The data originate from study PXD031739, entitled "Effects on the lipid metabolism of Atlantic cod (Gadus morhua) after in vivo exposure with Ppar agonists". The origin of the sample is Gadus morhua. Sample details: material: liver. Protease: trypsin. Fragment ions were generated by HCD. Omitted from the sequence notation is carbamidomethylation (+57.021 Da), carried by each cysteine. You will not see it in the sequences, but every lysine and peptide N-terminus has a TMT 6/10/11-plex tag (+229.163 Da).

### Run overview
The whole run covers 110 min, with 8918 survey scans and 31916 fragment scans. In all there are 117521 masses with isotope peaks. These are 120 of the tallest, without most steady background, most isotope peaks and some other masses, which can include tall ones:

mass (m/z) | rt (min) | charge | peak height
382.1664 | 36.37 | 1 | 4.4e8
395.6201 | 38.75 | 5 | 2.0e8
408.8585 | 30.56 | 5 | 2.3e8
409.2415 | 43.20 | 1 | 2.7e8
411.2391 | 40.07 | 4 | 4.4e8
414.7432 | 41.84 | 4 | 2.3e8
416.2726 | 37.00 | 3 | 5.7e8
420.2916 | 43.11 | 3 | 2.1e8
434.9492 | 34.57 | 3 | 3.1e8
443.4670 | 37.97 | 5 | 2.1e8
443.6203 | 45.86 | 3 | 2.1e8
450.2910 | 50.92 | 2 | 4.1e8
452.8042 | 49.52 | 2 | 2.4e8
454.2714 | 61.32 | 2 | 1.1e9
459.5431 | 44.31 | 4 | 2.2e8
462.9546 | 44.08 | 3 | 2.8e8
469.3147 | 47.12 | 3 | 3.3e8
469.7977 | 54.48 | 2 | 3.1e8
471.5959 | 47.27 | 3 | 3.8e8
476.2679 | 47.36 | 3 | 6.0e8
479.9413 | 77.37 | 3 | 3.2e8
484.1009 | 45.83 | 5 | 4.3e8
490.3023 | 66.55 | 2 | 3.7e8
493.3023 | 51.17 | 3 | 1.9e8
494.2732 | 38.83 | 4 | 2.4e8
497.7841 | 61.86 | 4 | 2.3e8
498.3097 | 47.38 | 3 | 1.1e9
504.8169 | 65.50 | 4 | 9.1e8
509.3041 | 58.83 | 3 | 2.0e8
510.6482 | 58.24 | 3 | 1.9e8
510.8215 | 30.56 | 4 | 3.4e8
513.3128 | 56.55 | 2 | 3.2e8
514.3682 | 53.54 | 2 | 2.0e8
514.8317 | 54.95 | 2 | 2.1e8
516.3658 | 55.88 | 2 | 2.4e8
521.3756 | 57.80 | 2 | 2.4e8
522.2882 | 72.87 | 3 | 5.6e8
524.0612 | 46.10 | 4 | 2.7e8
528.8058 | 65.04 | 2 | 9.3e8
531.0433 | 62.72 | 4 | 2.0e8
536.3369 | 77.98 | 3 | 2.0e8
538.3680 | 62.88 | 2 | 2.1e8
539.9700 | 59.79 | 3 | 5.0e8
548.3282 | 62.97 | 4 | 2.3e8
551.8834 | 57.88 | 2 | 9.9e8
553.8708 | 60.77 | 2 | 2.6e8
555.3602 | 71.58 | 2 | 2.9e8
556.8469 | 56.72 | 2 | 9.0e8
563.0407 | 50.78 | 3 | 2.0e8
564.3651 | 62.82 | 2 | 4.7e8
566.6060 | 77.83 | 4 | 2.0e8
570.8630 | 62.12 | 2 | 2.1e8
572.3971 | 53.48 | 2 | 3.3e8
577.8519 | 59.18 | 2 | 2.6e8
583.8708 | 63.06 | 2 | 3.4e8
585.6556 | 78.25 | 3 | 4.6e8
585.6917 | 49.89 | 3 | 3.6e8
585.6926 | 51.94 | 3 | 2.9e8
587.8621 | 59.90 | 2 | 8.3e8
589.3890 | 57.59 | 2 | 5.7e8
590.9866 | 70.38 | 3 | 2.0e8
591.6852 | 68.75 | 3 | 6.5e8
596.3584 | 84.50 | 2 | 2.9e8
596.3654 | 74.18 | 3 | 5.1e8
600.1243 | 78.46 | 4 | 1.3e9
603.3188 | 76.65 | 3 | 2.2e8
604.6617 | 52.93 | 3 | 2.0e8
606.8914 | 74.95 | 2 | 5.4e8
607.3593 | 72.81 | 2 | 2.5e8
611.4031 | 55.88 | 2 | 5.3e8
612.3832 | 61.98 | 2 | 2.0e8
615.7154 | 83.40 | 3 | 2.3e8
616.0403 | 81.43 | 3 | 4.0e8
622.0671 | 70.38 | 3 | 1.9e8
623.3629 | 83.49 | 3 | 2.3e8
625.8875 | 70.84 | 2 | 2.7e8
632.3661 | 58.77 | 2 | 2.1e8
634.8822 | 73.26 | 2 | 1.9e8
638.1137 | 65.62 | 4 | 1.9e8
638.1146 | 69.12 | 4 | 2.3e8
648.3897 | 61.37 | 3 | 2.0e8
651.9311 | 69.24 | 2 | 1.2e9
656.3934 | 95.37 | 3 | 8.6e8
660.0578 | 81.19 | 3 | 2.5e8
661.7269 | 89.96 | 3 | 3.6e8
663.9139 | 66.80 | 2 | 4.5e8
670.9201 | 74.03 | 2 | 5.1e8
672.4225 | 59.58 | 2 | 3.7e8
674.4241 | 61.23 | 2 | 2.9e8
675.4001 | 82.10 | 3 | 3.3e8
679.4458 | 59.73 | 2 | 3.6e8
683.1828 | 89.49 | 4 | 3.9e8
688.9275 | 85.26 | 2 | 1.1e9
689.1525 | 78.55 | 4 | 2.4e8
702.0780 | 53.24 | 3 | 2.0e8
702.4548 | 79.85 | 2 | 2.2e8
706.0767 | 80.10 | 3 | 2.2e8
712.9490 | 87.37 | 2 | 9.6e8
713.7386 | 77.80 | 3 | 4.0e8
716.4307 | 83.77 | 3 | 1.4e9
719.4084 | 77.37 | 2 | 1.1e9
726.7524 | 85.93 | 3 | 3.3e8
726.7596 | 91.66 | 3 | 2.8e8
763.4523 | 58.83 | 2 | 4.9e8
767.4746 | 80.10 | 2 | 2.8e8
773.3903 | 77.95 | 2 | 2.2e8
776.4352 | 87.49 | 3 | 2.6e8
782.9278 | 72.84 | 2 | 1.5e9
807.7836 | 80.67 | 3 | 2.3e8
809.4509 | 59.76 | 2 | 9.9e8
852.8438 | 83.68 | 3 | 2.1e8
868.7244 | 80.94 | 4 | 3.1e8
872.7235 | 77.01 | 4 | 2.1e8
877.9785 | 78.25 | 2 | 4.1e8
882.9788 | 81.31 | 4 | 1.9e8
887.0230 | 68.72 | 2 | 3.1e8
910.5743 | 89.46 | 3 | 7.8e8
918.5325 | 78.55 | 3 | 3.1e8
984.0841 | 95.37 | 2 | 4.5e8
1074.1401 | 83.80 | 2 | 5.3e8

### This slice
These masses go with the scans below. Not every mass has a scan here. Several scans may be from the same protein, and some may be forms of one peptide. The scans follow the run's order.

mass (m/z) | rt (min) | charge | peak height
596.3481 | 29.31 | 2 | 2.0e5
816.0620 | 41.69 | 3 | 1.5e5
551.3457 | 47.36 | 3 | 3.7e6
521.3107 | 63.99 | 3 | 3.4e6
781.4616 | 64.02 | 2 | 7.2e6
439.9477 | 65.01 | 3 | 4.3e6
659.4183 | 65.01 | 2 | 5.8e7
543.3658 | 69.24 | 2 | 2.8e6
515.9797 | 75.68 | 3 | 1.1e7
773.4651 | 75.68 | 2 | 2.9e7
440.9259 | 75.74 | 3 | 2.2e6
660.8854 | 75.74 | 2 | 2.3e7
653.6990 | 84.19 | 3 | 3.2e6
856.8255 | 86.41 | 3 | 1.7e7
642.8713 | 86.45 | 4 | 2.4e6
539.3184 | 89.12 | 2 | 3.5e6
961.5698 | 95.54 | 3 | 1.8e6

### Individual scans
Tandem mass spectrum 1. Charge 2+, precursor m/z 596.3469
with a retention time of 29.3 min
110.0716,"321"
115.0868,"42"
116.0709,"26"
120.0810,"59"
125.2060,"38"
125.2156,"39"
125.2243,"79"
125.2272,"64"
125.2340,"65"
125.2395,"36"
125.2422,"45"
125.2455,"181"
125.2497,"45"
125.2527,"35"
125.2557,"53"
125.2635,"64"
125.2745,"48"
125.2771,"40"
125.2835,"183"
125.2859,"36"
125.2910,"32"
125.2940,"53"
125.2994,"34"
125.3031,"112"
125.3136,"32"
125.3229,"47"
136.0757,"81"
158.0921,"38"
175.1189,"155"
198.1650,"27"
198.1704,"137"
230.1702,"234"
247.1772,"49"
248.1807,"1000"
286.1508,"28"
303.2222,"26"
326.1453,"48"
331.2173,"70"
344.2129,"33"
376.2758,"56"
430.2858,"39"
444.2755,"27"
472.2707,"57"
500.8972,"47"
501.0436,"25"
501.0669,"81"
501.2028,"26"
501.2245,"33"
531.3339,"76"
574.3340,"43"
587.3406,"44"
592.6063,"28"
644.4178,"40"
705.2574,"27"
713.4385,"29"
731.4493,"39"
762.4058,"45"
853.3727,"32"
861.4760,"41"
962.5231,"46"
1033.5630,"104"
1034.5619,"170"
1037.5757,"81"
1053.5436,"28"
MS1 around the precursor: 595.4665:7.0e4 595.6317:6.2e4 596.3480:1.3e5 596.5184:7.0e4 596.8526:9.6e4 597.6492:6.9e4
Matches:
1. TVTLSTGQR - 85%
Source protein: alcohol dehydrogenase (NADP(+)) (A0A8C4Z319)
Matched peaks:
  175.12 y1
  762.41 y7
  861.48 y8
  331.22 b1
  430.29 b2
  531.33 b3
  644.42 b4
  731.45 b5
  158.09 y1-NH3
  286.15 y2-NH3
  713.44 b5-H2O
  303.22 a1
  587.34 prec-H2O 2+
  230.17 cleaved tag

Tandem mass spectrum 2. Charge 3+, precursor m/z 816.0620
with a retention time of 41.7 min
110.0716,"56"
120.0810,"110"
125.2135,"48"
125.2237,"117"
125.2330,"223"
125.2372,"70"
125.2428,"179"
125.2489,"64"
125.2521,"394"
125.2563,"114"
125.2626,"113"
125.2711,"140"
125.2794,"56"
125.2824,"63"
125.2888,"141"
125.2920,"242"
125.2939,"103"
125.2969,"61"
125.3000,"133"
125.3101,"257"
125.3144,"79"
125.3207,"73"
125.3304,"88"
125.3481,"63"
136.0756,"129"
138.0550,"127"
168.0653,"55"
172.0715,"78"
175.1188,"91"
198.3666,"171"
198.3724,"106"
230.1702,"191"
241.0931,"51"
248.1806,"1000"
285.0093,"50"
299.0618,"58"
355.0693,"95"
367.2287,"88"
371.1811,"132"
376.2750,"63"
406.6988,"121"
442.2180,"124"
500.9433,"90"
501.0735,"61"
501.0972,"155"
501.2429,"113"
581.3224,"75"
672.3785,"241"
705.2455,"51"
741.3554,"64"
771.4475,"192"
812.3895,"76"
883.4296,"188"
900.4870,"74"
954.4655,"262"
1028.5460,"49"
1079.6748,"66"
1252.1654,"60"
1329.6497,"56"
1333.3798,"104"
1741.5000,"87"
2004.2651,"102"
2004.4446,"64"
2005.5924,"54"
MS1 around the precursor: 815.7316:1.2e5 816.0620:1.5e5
Matches:
1. HVDCAAAYGN(deam)EQEVGGALAQR - 50%
2. HVDCAAAYGNEQEVGGALAQR isolated at M+1 - 35%
Source protein: alcohol dehydrogenase (NADP(+)) (A0A8C4Z319)
Matched peaks (first sequence):
  175.12 y1
  672.38 y7
  771.45 y8
  900.49 y9
  1028.55 y10
  1329.65 y13
  367.23 b1
  581.32 b3
  741.36 b4
  371.18 b4 2+
  812.39 b5
  406.70 b5 2+
  883.43 b6
  442.22 b6 2+
  954.47 b7
  110.07 H immonium
  136.08 Y immonium
  230.17 cleaved tag

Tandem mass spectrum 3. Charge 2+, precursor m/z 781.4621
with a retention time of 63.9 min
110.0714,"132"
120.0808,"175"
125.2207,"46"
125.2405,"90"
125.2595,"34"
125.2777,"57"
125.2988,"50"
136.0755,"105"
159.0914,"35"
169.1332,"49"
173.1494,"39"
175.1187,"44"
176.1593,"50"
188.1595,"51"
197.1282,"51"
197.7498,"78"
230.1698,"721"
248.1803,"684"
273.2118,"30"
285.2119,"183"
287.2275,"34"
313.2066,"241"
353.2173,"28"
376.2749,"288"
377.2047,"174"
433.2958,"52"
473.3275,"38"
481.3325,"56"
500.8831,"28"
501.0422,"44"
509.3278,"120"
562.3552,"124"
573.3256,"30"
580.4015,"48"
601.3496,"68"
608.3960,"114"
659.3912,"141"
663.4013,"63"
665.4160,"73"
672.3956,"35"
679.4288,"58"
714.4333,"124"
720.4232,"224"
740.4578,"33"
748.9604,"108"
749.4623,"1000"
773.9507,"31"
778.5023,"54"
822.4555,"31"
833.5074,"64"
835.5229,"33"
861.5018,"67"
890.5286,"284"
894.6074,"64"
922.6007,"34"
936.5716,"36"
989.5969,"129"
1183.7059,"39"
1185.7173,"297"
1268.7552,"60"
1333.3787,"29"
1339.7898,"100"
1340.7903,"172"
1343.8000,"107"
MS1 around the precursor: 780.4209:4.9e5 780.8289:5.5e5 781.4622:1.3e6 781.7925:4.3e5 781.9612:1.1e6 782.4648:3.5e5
Matches:
1. M(ox)PVVGLGTWK - 99%
Source protein: alcohol dehydrogenase (NADP(+)) (A0A8C4Z319)
Matched peaks:
  376.27 y1
  562.36 y2
  663.40 y3
  720.42 y4
  833.51 y5
  890.53 y6
  989.60 y7
  1185.72 y9
  377.20 b1
  573.33 b3
  672.40 b4
  509.33 b3-CH4SO
  608.40 b4-CH4SO
  665.42 b5-CH4SO
  778.50 b6-CH4SO
  835.52 b7-CH4SO
  936.57 b8-CH4SO
  749.46 prec-CH4SO 2+
  353.22 internal PVVG
  159.09 W immonium
  230.17 cleaved tag

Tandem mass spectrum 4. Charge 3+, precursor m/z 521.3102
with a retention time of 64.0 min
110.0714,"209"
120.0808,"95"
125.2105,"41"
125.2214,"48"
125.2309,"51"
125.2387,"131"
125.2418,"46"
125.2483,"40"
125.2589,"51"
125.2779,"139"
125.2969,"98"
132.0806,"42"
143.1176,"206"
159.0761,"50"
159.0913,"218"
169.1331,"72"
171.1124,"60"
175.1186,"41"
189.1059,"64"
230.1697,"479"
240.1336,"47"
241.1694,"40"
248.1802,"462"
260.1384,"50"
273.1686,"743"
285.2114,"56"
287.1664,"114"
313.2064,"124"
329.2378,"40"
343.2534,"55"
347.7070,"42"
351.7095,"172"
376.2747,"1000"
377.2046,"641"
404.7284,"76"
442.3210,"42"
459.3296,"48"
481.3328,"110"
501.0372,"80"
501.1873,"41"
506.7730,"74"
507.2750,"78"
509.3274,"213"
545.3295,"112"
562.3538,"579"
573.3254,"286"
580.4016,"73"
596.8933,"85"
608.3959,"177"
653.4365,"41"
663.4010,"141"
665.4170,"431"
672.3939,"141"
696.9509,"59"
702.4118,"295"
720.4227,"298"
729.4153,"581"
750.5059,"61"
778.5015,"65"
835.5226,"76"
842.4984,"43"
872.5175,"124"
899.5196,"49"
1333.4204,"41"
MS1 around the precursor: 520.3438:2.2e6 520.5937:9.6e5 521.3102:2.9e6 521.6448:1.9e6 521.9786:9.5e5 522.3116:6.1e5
Same neutral mass as scan 3, at another charge and at about the same time. Recurring here: that scan's b1, b3, b4, y1, y2, y3 and y4.
Matches:
1. M(ox)PVVGLGTWK - 99%
Source protein: alcohol dehydrogenase (NADP(+)) (A0A8C4Z319)
Matched peaks:
  376.27 y1
  562.35 y2
  663.40 y3
  720.42 y4
  377.20 b1
  573.33 b3
  672.39 b4
  729.42 b5
  842.50 b6
  899.52 b7
  273.17 y2-NH3 2+
  702.41 y4-H2O
  351.71 y4-H2O 2+
  872.52 y6-H2O
  509.33 b3-CH4SO
  608.40 b4-CH4SO
  665.42 b5-CH4SO
  778.50 b6-CH4SO
  835.52 b7-CH4SO
  545.33 a3
  143.12 internal GL-CO
  159.08 internal GT
  171.11 internal GL
  159.09 W immonium
  230.17 cleaved tag

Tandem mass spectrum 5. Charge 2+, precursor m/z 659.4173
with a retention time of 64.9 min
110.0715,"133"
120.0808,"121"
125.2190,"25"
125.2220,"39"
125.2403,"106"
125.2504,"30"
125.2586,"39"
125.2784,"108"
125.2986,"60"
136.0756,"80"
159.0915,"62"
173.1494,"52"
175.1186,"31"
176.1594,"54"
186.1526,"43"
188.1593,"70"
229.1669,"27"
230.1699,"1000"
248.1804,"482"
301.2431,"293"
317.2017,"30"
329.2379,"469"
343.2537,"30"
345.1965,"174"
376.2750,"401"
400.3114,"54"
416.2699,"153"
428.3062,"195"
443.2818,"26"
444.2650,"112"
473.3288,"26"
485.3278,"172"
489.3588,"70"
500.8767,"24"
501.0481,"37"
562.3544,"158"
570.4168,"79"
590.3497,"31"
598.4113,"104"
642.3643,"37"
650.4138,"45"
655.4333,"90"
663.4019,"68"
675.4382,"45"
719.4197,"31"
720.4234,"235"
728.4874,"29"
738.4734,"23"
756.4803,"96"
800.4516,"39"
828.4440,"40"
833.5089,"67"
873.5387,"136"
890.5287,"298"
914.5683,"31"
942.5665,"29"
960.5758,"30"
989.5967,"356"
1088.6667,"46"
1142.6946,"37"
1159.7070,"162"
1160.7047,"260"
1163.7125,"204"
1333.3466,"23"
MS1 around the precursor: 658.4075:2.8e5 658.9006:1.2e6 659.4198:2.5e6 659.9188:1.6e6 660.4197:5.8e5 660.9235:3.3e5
Relative to scan 4, the neutral mass is about 244.09 Da lighter. The peaks in common include scan 4's y1, y2, y3 and y4. Moved by the same mass: scan 4's b3 to 329.24 (b1 here), b4 to 428.31 (b2 here), b5 to 485.33 (b3 here), b6 to 598.41 (b4 here), b7 to 655.43 (b5 here).
Matches:
1. VVGLGTWK - 99%
Source protein: alcohol dehydrogenase (NADP(+)) (A0A8C4Z319)
Matched peaks:
  376.28 y1
  562.35 y2
  663.40 y3
  720.42 y4
  833.51 y5
  890.53 y6
  989.60 y7
  329.24 b1
  428.31 b2
  485.33 b3
  598.41 b4
  655.43 b5
  756.48 b6
  942.57 b7
  738.47 b6-H2O
  301.24 a1
  400.31 a2
  570.42 a4
  728.49 a6
  914.57 a7
  650.41 prec-H2O 2+
  159.09 W immonium
  230.17 cleaved tag

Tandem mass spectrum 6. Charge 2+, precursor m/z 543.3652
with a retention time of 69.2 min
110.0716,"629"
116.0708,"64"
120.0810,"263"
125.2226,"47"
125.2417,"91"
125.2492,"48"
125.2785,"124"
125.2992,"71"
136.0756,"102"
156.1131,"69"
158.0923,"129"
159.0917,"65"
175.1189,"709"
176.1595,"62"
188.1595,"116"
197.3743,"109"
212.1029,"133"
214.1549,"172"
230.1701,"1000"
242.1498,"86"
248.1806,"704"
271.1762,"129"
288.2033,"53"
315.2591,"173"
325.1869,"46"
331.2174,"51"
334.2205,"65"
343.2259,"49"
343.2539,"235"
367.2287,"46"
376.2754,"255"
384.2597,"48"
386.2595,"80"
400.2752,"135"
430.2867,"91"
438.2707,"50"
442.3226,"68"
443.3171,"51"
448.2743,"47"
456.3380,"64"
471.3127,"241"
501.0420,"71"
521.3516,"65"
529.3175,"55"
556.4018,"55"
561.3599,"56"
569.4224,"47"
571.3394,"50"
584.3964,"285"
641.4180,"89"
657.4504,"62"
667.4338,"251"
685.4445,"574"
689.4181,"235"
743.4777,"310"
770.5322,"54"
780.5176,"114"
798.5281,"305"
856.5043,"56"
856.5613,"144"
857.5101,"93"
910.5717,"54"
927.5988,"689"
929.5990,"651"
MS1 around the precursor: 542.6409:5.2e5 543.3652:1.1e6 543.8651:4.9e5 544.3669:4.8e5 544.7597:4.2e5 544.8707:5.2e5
Matches:
1. AAVLTLIR - 85%
Source protein: Transforming, acidic coiled-coil containing protein 1 (A0A8C5CYD1)
Matched peaks:
  175.12 y1
  288.20 y2
  471.31 b3
  584.40 b4
  685.44 b5
  798.53 b6
  158.09 y1-NH3
  271.18 y2-NH3
  384.26 y3-NH3
  667.43 b5-H2O
  780.52 b6-H2O
  443.32 a3
  556.40 a4
  657.45 a5
  770.53 a6
  230.17 cleaved tag

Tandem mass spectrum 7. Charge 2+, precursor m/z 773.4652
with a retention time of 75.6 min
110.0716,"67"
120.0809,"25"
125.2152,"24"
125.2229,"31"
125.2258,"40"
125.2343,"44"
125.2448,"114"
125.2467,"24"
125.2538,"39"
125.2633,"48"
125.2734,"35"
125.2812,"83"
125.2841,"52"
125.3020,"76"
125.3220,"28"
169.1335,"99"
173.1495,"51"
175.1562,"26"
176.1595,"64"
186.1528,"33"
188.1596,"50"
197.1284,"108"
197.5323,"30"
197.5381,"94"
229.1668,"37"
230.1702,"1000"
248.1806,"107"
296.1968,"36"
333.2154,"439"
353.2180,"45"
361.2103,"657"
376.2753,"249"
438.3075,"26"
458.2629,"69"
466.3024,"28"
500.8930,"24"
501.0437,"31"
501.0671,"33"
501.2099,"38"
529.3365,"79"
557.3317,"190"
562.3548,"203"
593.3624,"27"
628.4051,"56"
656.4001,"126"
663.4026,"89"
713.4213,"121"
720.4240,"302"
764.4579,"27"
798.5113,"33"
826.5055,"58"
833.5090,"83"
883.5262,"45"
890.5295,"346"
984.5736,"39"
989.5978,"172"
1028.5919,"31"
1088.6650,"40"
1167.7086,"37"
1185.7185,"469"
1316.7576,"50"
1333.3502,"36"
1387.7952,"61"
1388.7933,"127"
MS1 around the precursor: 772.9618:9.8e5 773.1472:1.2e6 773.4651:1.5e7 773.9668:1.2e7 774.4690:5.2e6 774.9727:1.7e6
Against scan 4, this peptide measures about 15.99 Da lighter. Recurring here: that scan's y1, y2, y3 and y4. Moved by the same mass: that scan's b1 to 361.21, b3 to 557.33, b4 to 656.40, b5 to 713.42, b6 to 826.51.
Matches:
1. MPVVGLGTWK - 99%
Source protein: alcohol dehydrogenase (NADP(+)) (A0A8C4Z319)
Matched peaks:
  376.28 y1
  562.35 y2
  663.40 y3
  720.42 y4
  833.51 y5
  890.53 y6
  989.60 y7
  1088.67 y8
  1185.72 y9
  593.36 y9 2+
  361.21 b1
  458.26 b2
  557.33 b3
  656.40 b4
  713.42 b5
  826.51 b6
  883.53 b7
  984.57 b8
  1167.71 y9-H2O
  333.22 a1
  529.34 a3
  628.41 a4
  798.51 a6
  764.46 prec-H2O 2+
  169.13 internal PV-CO
  197.13 internal PV
  296.20 internal PVV
  353.22 internal PVVG
  466.30 internal PVVGL
  230.17 cleaved tag

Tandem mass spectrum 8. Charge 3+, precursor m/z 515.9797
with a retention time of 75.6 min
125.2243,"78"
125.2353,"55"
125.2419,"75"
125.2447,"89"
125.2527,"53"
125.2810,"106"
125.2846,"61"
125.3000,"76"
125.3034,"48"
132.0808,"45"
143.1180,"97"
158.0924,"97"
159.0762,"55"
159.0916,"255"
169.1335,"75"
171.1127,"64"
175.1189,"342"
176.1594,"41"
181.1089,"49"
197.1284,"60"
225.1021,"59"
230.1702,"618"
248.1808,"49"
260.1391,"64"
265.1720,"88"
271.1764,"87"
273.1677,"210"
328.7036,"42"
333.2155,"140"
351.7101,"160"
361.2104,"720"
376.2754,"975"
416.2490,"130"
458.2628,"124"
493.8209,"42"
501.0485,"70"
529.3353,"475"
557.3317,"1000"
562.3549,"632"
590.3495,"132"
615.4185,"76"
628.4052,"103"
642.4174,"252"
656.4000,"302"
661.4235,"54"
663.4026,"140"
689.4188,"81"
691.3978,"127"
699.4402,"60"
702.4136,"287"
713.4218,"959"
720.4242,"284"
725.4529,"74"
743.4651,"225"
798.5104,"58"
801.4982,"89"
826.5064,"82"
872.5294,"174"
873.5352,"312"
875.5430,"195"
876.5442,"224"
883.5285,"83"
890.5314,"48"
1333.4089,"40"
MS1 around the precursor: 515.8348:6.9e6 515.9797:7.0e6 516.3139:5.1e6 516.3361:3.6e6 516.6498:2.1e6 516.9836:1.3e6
Same neutral mass as scan 7, in a different charge state and at about the same time. The peaks in common include scan 7's b5, b6, b7, y1, y2, y3, y4 and y6.
Matches:
1. MPVVGLGTWK - 99%
Source protein: alcohol dehydrogenase (NADP(+)) (A0A8C4Z319)
Matched peaks:
  376.28 y1
  562.35 y2
  663.40 y3
  720.42 y4
  890.53 y6
  361.21 b1
  458.26 b2
  557.33 b3
  656.40 b4
  713.42 b5
  826.51 b6
  883.53 b7
  273.17 y2-NH3 2+
  702.41 y4-H2O
  351.71 y4-H2O 2+
  333.22 a1
  529.34 a3
  628.41 a4
  798.51 a6
  143.12 internal GL-CO
  159.08 internal GT
  169.13 internal PV-CO
  171.11 internal GL
  197.13 internal PV
  159.09 W immonium
  230.17 cleaved tag

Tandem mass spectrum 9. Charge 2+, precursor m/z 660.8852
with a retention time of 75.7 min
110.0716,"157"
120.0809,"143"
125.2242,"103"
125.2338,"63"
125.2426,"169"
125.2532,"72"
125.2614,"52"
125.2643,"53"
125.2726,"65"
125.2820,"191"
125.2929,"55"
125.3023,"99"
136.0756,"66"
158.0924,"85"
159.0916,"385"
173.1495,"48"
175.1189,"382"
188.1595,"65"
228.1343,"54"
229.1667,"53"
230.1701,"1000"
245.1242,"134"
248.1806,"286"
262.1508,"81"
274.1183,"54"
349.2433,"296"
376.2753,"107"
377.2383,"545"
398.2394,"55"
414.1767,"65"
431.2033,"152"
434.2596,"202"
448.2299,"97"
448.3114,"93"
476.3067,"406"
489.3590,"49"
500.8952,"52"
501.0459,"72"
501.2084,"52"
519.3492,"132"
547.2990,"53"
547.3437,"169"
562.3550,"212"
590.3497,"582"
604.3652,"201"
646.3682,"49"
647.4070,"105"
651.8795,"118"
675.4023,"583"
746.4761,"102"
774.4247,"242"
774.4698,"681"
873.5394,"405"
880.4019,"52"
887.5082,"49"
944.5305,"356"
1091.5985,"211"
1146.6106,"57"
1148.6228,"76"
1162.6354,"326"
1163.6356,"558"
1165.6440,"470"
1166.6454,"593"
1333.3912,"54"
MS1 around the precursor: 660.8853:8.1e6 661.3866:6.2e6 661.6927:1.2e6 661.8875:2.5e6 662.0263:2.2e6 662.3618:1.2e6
Matches:
1. FGLGAVVWSR - 99%
Source protein: Aldehyde dehydrogenase 8 family, member A1 (ALDH8A1, A0A8C5C8A6)
Matched peaks:
  175.12 y1
  262.15 y2
  448.23 y3
  547.30 y4
  646.37 y5
  774.42 y7
  887.51 y8
  944.53 y9
  377.24 b1
  434.26 b2
  547.34 b3
  604.37 b4
  675.40 b5
  774.47 b6
  873.54 b7
  158.09 y1-NH3
  245.12 y2-NH3
  431.20 y3-NH3
  349.24 a1
  519.35 a3
  647.41 a5
  746.48 a6
  651.88 prec-H2O 2+
  228.13 internal GLG
  274.12 internal WS
  120.08 F immonium
  159.09 W immonium
  230.17 cleaved tag

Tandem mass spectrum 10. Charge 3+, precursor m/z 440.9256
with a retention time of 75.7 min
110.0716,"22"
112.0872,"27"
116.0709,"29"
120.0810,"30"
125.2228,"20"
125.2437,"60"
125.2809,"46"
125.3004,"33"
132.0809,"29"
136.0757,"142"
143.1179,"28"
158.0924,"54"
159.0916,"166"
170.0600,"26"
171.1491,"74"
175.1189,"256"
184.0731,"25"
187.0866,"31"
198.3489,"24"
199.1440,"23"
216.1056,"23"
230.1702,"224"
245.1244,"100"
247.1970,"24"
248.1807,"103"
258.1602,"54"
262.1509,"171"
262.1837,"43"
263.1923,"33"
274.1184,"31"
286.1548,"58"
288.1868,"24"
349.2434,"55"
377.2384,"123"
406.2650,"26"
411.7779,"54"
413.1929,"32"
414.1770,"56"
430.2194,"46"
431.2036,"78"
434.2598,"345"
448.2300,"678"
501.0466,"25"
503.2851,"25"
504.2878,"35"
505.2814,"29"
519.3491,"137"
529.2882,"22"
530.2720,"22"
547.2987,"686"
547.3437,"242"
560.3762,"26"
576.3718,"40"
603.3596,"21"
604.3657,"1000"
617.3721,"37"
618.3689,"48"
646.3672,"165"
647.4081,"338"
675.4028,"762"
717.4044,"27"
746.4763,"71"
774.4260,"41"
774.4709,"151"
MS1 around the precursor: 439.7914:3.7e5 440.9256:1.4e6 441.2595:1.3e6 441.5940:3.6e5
Same neutral mass as scan 9, at another charge and at about the same time. Recurring here: scan 9's b5, b6, y1, y2, y3, y4, y5 and y7.
Matches:
1. FGLGAVVWSR - 99%
Source protein: Aldehyde dehydrogenase 8 family, member A1 (ALDH8A1, A0A8C5C8A6)
Matched peaks:
  175.12 y1
  262.15 y2
  448.23 y3
  547.30 y4
  646.37 y5
  717.40 y6
  774.43 y7
  377.24 b1
  434.26 b2
  547.34 b3
  604.37 b4
  675.40 b5
  774.47 b6
  158.09 y1-NH3
  245.12 y2-NH3
  430.22 y3-H2O
  431.20 y3-NH3
  216.11 y3-NH3 2+
  529.29 y4-H2O
  530.27 y4-NH3
  349.24 a1
  406.27 a2
  519.35 a3
  576.37 a4
  647.41 a5
  746.48 a6
  171.15 internal VV-CO
  199.14 internal VV
  258.16 internal VW-CO
  274.12 internal WS
  286.15 internal VW
  112.09 R-NH3 immonium
  120.08 F immonium
  159.09 W immonium
  230.17 cleaved tag

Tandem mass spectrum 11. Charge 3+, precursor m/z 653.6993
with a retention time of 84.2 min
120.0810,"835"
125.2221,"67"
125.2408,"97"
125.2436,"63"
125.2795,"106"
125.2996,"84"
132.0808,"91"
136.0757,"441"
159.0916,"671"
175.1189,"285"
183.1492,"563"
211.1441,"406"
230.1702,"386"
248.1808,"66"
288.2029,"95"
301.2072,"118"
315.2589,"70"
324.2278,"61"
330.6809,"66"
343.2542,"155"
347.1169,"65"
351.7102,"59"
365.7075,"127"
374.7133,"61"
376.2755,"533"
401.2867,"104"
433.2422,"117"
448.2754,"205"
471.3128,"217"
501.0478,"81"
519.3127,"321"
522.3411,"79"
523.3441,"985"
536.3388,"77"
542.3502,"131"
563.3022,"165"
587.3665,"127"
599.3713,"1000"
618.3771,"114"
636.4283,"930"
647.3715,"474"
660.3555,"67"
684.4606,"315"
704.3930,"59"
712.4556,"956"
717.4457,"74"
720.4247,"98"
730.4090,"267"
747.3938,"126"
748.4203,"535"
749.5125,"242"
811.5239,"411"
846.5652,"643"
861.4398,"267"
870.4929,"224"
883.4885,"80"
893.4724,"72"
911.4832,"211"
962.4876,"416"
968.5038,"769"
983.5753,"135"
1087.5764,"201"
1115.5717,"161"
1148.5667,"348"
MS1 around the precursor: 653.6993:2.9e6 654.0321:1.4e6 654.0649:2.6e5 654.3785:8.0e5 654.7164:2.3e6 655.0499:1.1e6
Matches:
1. IQAGLVWTNCWLIR - 99%
Source protein: Aldehyde dehydrogenase 8 family, member A1 (ALDH8A1, A0A8C5C8A6)
Matched peaks:
  175.12 y1
  288.20 y2
  401.29 y3
  587.37 y4
  747.39 y5
  861.44 y6
  962.49 y7
  1148.57 y8
  343.25 b1
  471.31 b2
  542.35 b3
  599.37 b4
  712.46 b5
  811.52 b6
  315.26 a1
  684.46 a5
  159.09 W immonium
  230.17 cleaved tag

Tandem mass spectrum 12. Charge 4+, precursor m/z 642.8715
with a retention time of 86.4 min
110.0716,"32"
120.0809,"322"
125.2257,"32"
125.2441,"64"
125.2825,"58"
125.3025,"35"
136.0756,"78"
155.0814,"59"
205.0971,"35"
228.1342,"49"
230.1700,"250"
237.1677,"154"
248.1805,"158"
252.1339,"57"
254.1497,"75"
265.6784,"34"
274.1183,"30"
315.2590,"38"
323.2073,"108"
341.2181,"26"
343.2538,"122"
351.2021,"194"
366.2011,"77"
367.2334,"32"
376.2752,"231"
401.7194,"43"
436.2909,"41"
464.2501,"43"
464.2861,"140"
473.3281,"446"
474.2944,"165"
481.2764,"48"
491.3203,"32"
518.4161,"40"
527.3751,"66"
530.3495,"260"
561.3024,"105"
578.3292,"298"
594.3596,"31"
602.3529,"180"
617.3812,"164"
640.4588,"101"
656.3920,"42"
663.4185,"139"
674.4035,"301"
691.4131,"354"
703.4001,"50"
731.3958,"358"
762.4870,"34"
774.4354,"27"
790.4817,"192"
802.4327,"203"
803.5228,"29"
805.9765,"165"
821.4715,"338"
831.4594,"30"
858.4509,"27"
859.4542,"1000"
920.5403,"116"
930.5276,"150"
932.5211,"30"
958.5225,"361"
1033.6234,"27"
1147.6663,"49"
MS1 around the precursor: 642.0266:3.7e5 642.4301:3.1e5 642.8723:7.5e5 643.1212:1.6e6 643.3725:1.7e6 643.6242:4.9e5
Matches:
1. LMQEAGVPPGVINIVFGSGPK - 99%
Source protein: Aldehyde dehydrogenase 8 family, member A1 (ALDH8A1, A0A8C5C8A6)
Matched peaks:
  376.28 y1
  473.33 y2
  237.17 y2 2+
  530.35 y3
  265.68 y3 2+
  617.38 y4
  674.40 y5
  821.47 y6
  920.54 y7
  1033.62 y8
  1147.67 y9
  805.98 y14 2+
  343.25 b1
  474.29 b2
  602.35 b3
  731.40 b4
  802.43 b5
  859.45 b6
  958.52 b7
  656.39 y5-H2O
  315.26 a1
  703.40 a4
  774.44 a5
  831.46 a6
  930.53 a7
  155.08 internal PG
  205.10 internal FG
  228.13 internal IN
  252.13 internal PPG
  254.15 internal GVP
  341.22 internal INI
  351.20 internal GVPP
  367.23 internal PGVI
  464.29 internal PPGVI
  481.28 internal PGVIN
  578.33 internal PPGVIN
  594.36 internal PGVINI
  120.08 F immonium
  230.17 cleaved tag

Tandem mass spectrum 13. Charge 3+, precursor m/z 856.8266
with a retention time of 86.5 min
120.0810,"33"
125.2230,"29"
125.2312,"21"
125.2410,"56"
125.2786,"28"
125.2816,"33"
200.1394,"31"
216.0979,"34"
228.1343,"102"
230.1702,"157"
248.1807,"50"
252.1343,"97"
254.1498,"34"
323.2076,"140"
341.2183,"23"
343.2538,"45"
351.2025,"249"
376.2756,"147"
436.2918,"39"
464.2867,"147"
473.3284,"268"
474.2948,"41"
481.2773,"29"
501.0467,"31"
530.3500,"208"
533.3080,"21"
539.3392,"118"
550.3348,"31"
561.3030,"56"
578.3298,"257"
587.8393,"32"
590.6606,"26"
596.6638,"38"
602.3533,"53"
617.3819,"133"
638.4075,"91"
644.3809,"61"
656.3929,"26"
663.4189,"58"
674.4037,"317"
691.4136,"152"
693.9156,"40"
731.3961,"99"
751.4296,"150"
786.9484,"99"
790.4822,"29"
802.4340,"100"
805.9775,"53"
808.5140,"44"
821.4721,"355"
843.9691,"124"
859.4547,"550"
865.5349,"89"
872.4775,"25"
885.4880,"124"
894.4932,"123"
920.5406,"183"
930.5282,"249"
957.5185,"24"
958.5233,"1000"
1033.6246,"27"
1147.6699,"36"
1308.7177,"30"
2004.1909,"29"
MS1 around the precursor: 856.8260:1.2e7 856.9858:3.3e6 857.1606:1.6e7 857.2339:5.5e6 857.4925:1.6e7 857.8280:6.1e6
Same neutral mass as scan 12, at another charge and at about the same time. The peaks in common include that scan's y3, y4, y5, y6, y7, y8, y9 and y14 2+.
Matches:
1. LMQEAGVPPGVINIVFGSGPK - 99%
Source protein: Aldehyde dehydrogenase 8 family, member A1 (ALDH8A1, A0A8C5C8A6)
Matched peaks:
  376.28 y1
  473.33 y2
  530.35 y3
  617.38 y4
  674.40 y5
  821.47 y6
  920.54 y7
  1033.62 y8
  1147.67 y9
  805.98 y14 2+
  343.25 b1
  474.29 b2
  602.35 b3
  731.40 b4
  802.43 b5
  859.45 b6
  958.52 b7
  1308.72 b11
  656.39 y5-H2O
  930.53 a7
  200.14 internal IN-CO
  228.13 internal IN
  252.13 internal PPG
  254.15 internal GVP
  341.22 internal INI
  351.20 internal GVPP
  464.29 internal PPGVI
  481.28 internal PGVIN
  578.33 internal PPGVIN
  120.08 F immonium
  230.17 cleaved tag

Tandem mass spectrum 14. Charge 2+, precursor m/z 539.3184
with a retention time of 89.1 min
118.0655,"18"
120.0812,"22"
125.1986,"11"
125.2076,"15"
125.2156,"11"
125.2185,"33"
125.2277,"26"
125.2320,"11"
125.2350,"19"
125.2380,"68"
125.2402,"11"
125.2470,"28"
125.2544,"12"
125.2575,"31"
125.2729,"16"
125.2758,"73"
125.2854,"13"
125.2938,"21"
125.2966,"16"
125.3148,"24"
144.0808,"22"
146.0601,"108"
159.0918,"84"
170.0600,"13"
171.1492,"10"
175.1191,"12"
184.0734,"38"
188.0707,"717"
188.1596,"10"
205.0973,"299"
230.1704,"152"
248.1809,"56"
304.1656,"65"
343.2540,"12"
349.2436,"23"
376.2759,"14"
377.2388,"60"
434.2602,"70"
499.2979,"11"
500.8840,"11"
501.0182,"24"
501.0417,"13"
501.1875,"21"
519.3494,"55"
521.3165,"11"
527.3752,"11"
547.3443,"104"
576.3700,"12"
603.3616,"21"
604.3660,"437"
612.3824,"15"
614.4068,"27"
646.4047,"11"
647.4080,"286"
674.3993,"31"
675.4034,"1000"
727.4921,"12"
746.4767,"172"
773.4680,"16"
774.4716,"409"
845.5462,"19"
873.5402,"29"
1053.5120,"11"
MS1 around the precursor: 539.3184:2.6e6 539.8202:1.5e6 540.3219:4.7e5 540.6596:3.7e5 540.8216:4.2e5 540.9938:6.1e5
Compared with scan 10, the neutral mass is about 243.13 Da lighter. The peaks in common include that scan's b1, b2, b3, b4, b5 and b6. Moved by the same mass: scan 10's y3 to 205.10 (y1 here), y4 to 304.17 (y2 here).
Matches:
1. FGLGAVVW - 99%
Source protein: Aldehyde dehydrogenase 8 family, member A1 (ALDH8A1, A0A8C5C8A6)
Matched peaks:
  205.10 y1
  304.17 y2
  377.24 b1
  434.26 b2
  547.34 b3
  604.37 b4
  675.40 b5
  774.47 b6
  873.54 b7
  349.24 a1
  519.35 a3
  576.37 a4
  647.41 a5
  746.48 a6
  845.55 a7
  120.08 F immonium
  159.09 W immonium
  230.17 cleaved tag

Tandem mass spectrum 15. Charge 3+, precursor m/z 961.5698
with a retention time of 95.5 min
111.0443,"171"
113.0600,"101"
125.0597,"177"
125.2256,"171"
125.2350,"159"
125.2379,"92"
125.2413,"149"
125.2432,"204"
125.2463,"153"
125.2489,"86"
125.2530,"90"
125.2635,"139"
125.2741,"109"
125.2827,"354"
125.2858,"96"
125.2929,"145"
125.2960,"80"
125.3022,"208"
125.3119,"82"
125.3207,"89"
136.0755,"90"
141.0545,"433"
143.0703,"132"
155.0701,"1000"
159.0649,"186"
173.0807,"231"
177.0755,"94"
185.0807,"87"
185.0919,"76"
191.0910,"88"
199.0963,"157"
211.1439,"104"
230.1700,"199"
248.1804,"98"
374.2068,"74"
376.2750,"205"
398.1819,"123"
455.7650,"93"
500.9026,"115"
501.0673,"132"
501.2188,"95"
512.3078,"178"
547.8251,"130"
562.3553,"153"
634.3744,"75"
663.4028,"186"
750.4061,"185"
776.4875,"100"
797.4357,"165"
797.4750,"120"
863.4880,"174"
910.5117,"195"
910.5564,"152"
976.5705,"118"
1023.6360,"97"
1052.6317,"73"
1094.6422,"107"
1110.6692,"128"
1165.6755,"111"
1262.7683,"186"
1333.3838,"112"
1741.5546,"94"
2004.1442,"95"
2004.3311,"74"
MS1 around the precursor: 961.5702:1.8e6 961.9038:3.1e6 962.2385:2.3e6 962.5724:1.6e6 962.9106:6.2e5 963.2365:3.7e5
Matches:
1. SPVGVAGLISPWNLPLYLLTWK - 90%
Source protein: Aldehyde dehydrogenase 8 family, member A1 (ALDH8A1, A0A8C5C8A6)
Matched peaks:
  376.28 y1
  562.36 y2
  663.40 y3
  776.49 y4
  1052.63 y6
  1262.77 y8
  797.48 b7
  910.56 b8
  1023.64 b9
  1110.67 b10
  136.08 Y immonium
  230.17 cleaved tag

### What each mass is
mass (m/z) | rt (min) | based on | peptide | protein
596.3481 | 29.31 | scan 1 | TVTLSTGQR | alcohol dehydrogenase (NADP(+)) (A0A8C4Z319)
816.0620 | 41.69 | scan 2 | HVDCAAAYGN(deam)EQEVGGALAQR (uncertain) | alcohol dehydrogenase (NADP(+)) (A0A8C4Z319)
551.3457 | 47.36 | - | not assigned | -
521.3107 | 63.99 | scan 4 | M(ox)PVVGLGTWK | alcohol dehydrogenase (NADP(+)) (A0A8C4Z319)
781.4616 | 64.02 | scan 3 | M(ox)PVVGLGTWK | alcohol dehydrogenase (NADP(+)) (A0A8C4Z319)
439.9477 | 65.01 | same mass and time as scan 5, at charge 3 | VVGLGTWK | alcohol dehydrogenase (NADP(+)) (A0A8C4Z319)
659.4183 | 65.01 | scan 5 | VVGLGTWK | alcohol dehydrogenase (NADP(+)) (A0A8C4Z319)
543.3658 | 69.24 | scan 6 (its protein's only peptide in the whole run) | AAVLTLIR | Transforming, acidic coiled-coil containing protein 1 (A0A8C5CYD1) (rests on one peptide)
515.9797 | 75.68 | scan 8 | MPVVGLGTWK | alcohol dehydrogenase (NADP(+)) (A0A8C4Z319)
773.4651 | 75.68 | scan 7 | MPVVGLGTWK | alcohol dehydrogenase (NADP(+)) (A0A8C4Z319)
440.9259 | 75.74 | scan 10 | FGLGAVVWSR | ALDH8A1
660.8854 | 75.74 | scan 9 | FGLGAVVWSR | ALDH8A1
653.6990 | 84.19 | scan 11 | IQAGLVWTNCWLIR | ALDH8A1
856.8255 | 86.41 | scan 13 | LMQEAGVPPGVINIVFGSGPK | ALDH8A1
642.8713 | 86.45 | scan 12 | LMQEAGVPPGVINIVFGSGPK | ALDH8A1
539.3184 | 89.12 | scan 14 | FGLGAVVW | ALDH8A1
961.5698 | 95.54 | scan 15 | SPVGVAGLISPWNLPLYLLTWK | ALDH8A1

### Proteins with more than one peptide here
- Scans 1, 2, 3, 4, 5, 7 and 8: 4 peptides of alcohol dehydrogenase (NADP(+)) (A0A8C4Z319). These scans cover residues 9-27 and 47-67 of its 329 residues.
- Scans 9, 10, 11, 12, 13, 14 and 15: 5 peptides of Aldehyde dehydrogenase 8 family, member A1 (ALDH8A1, A0A8C5C8A6). These scans cover residues 346-367, 396-416, 620-629 and 641-654 of its 690 residues.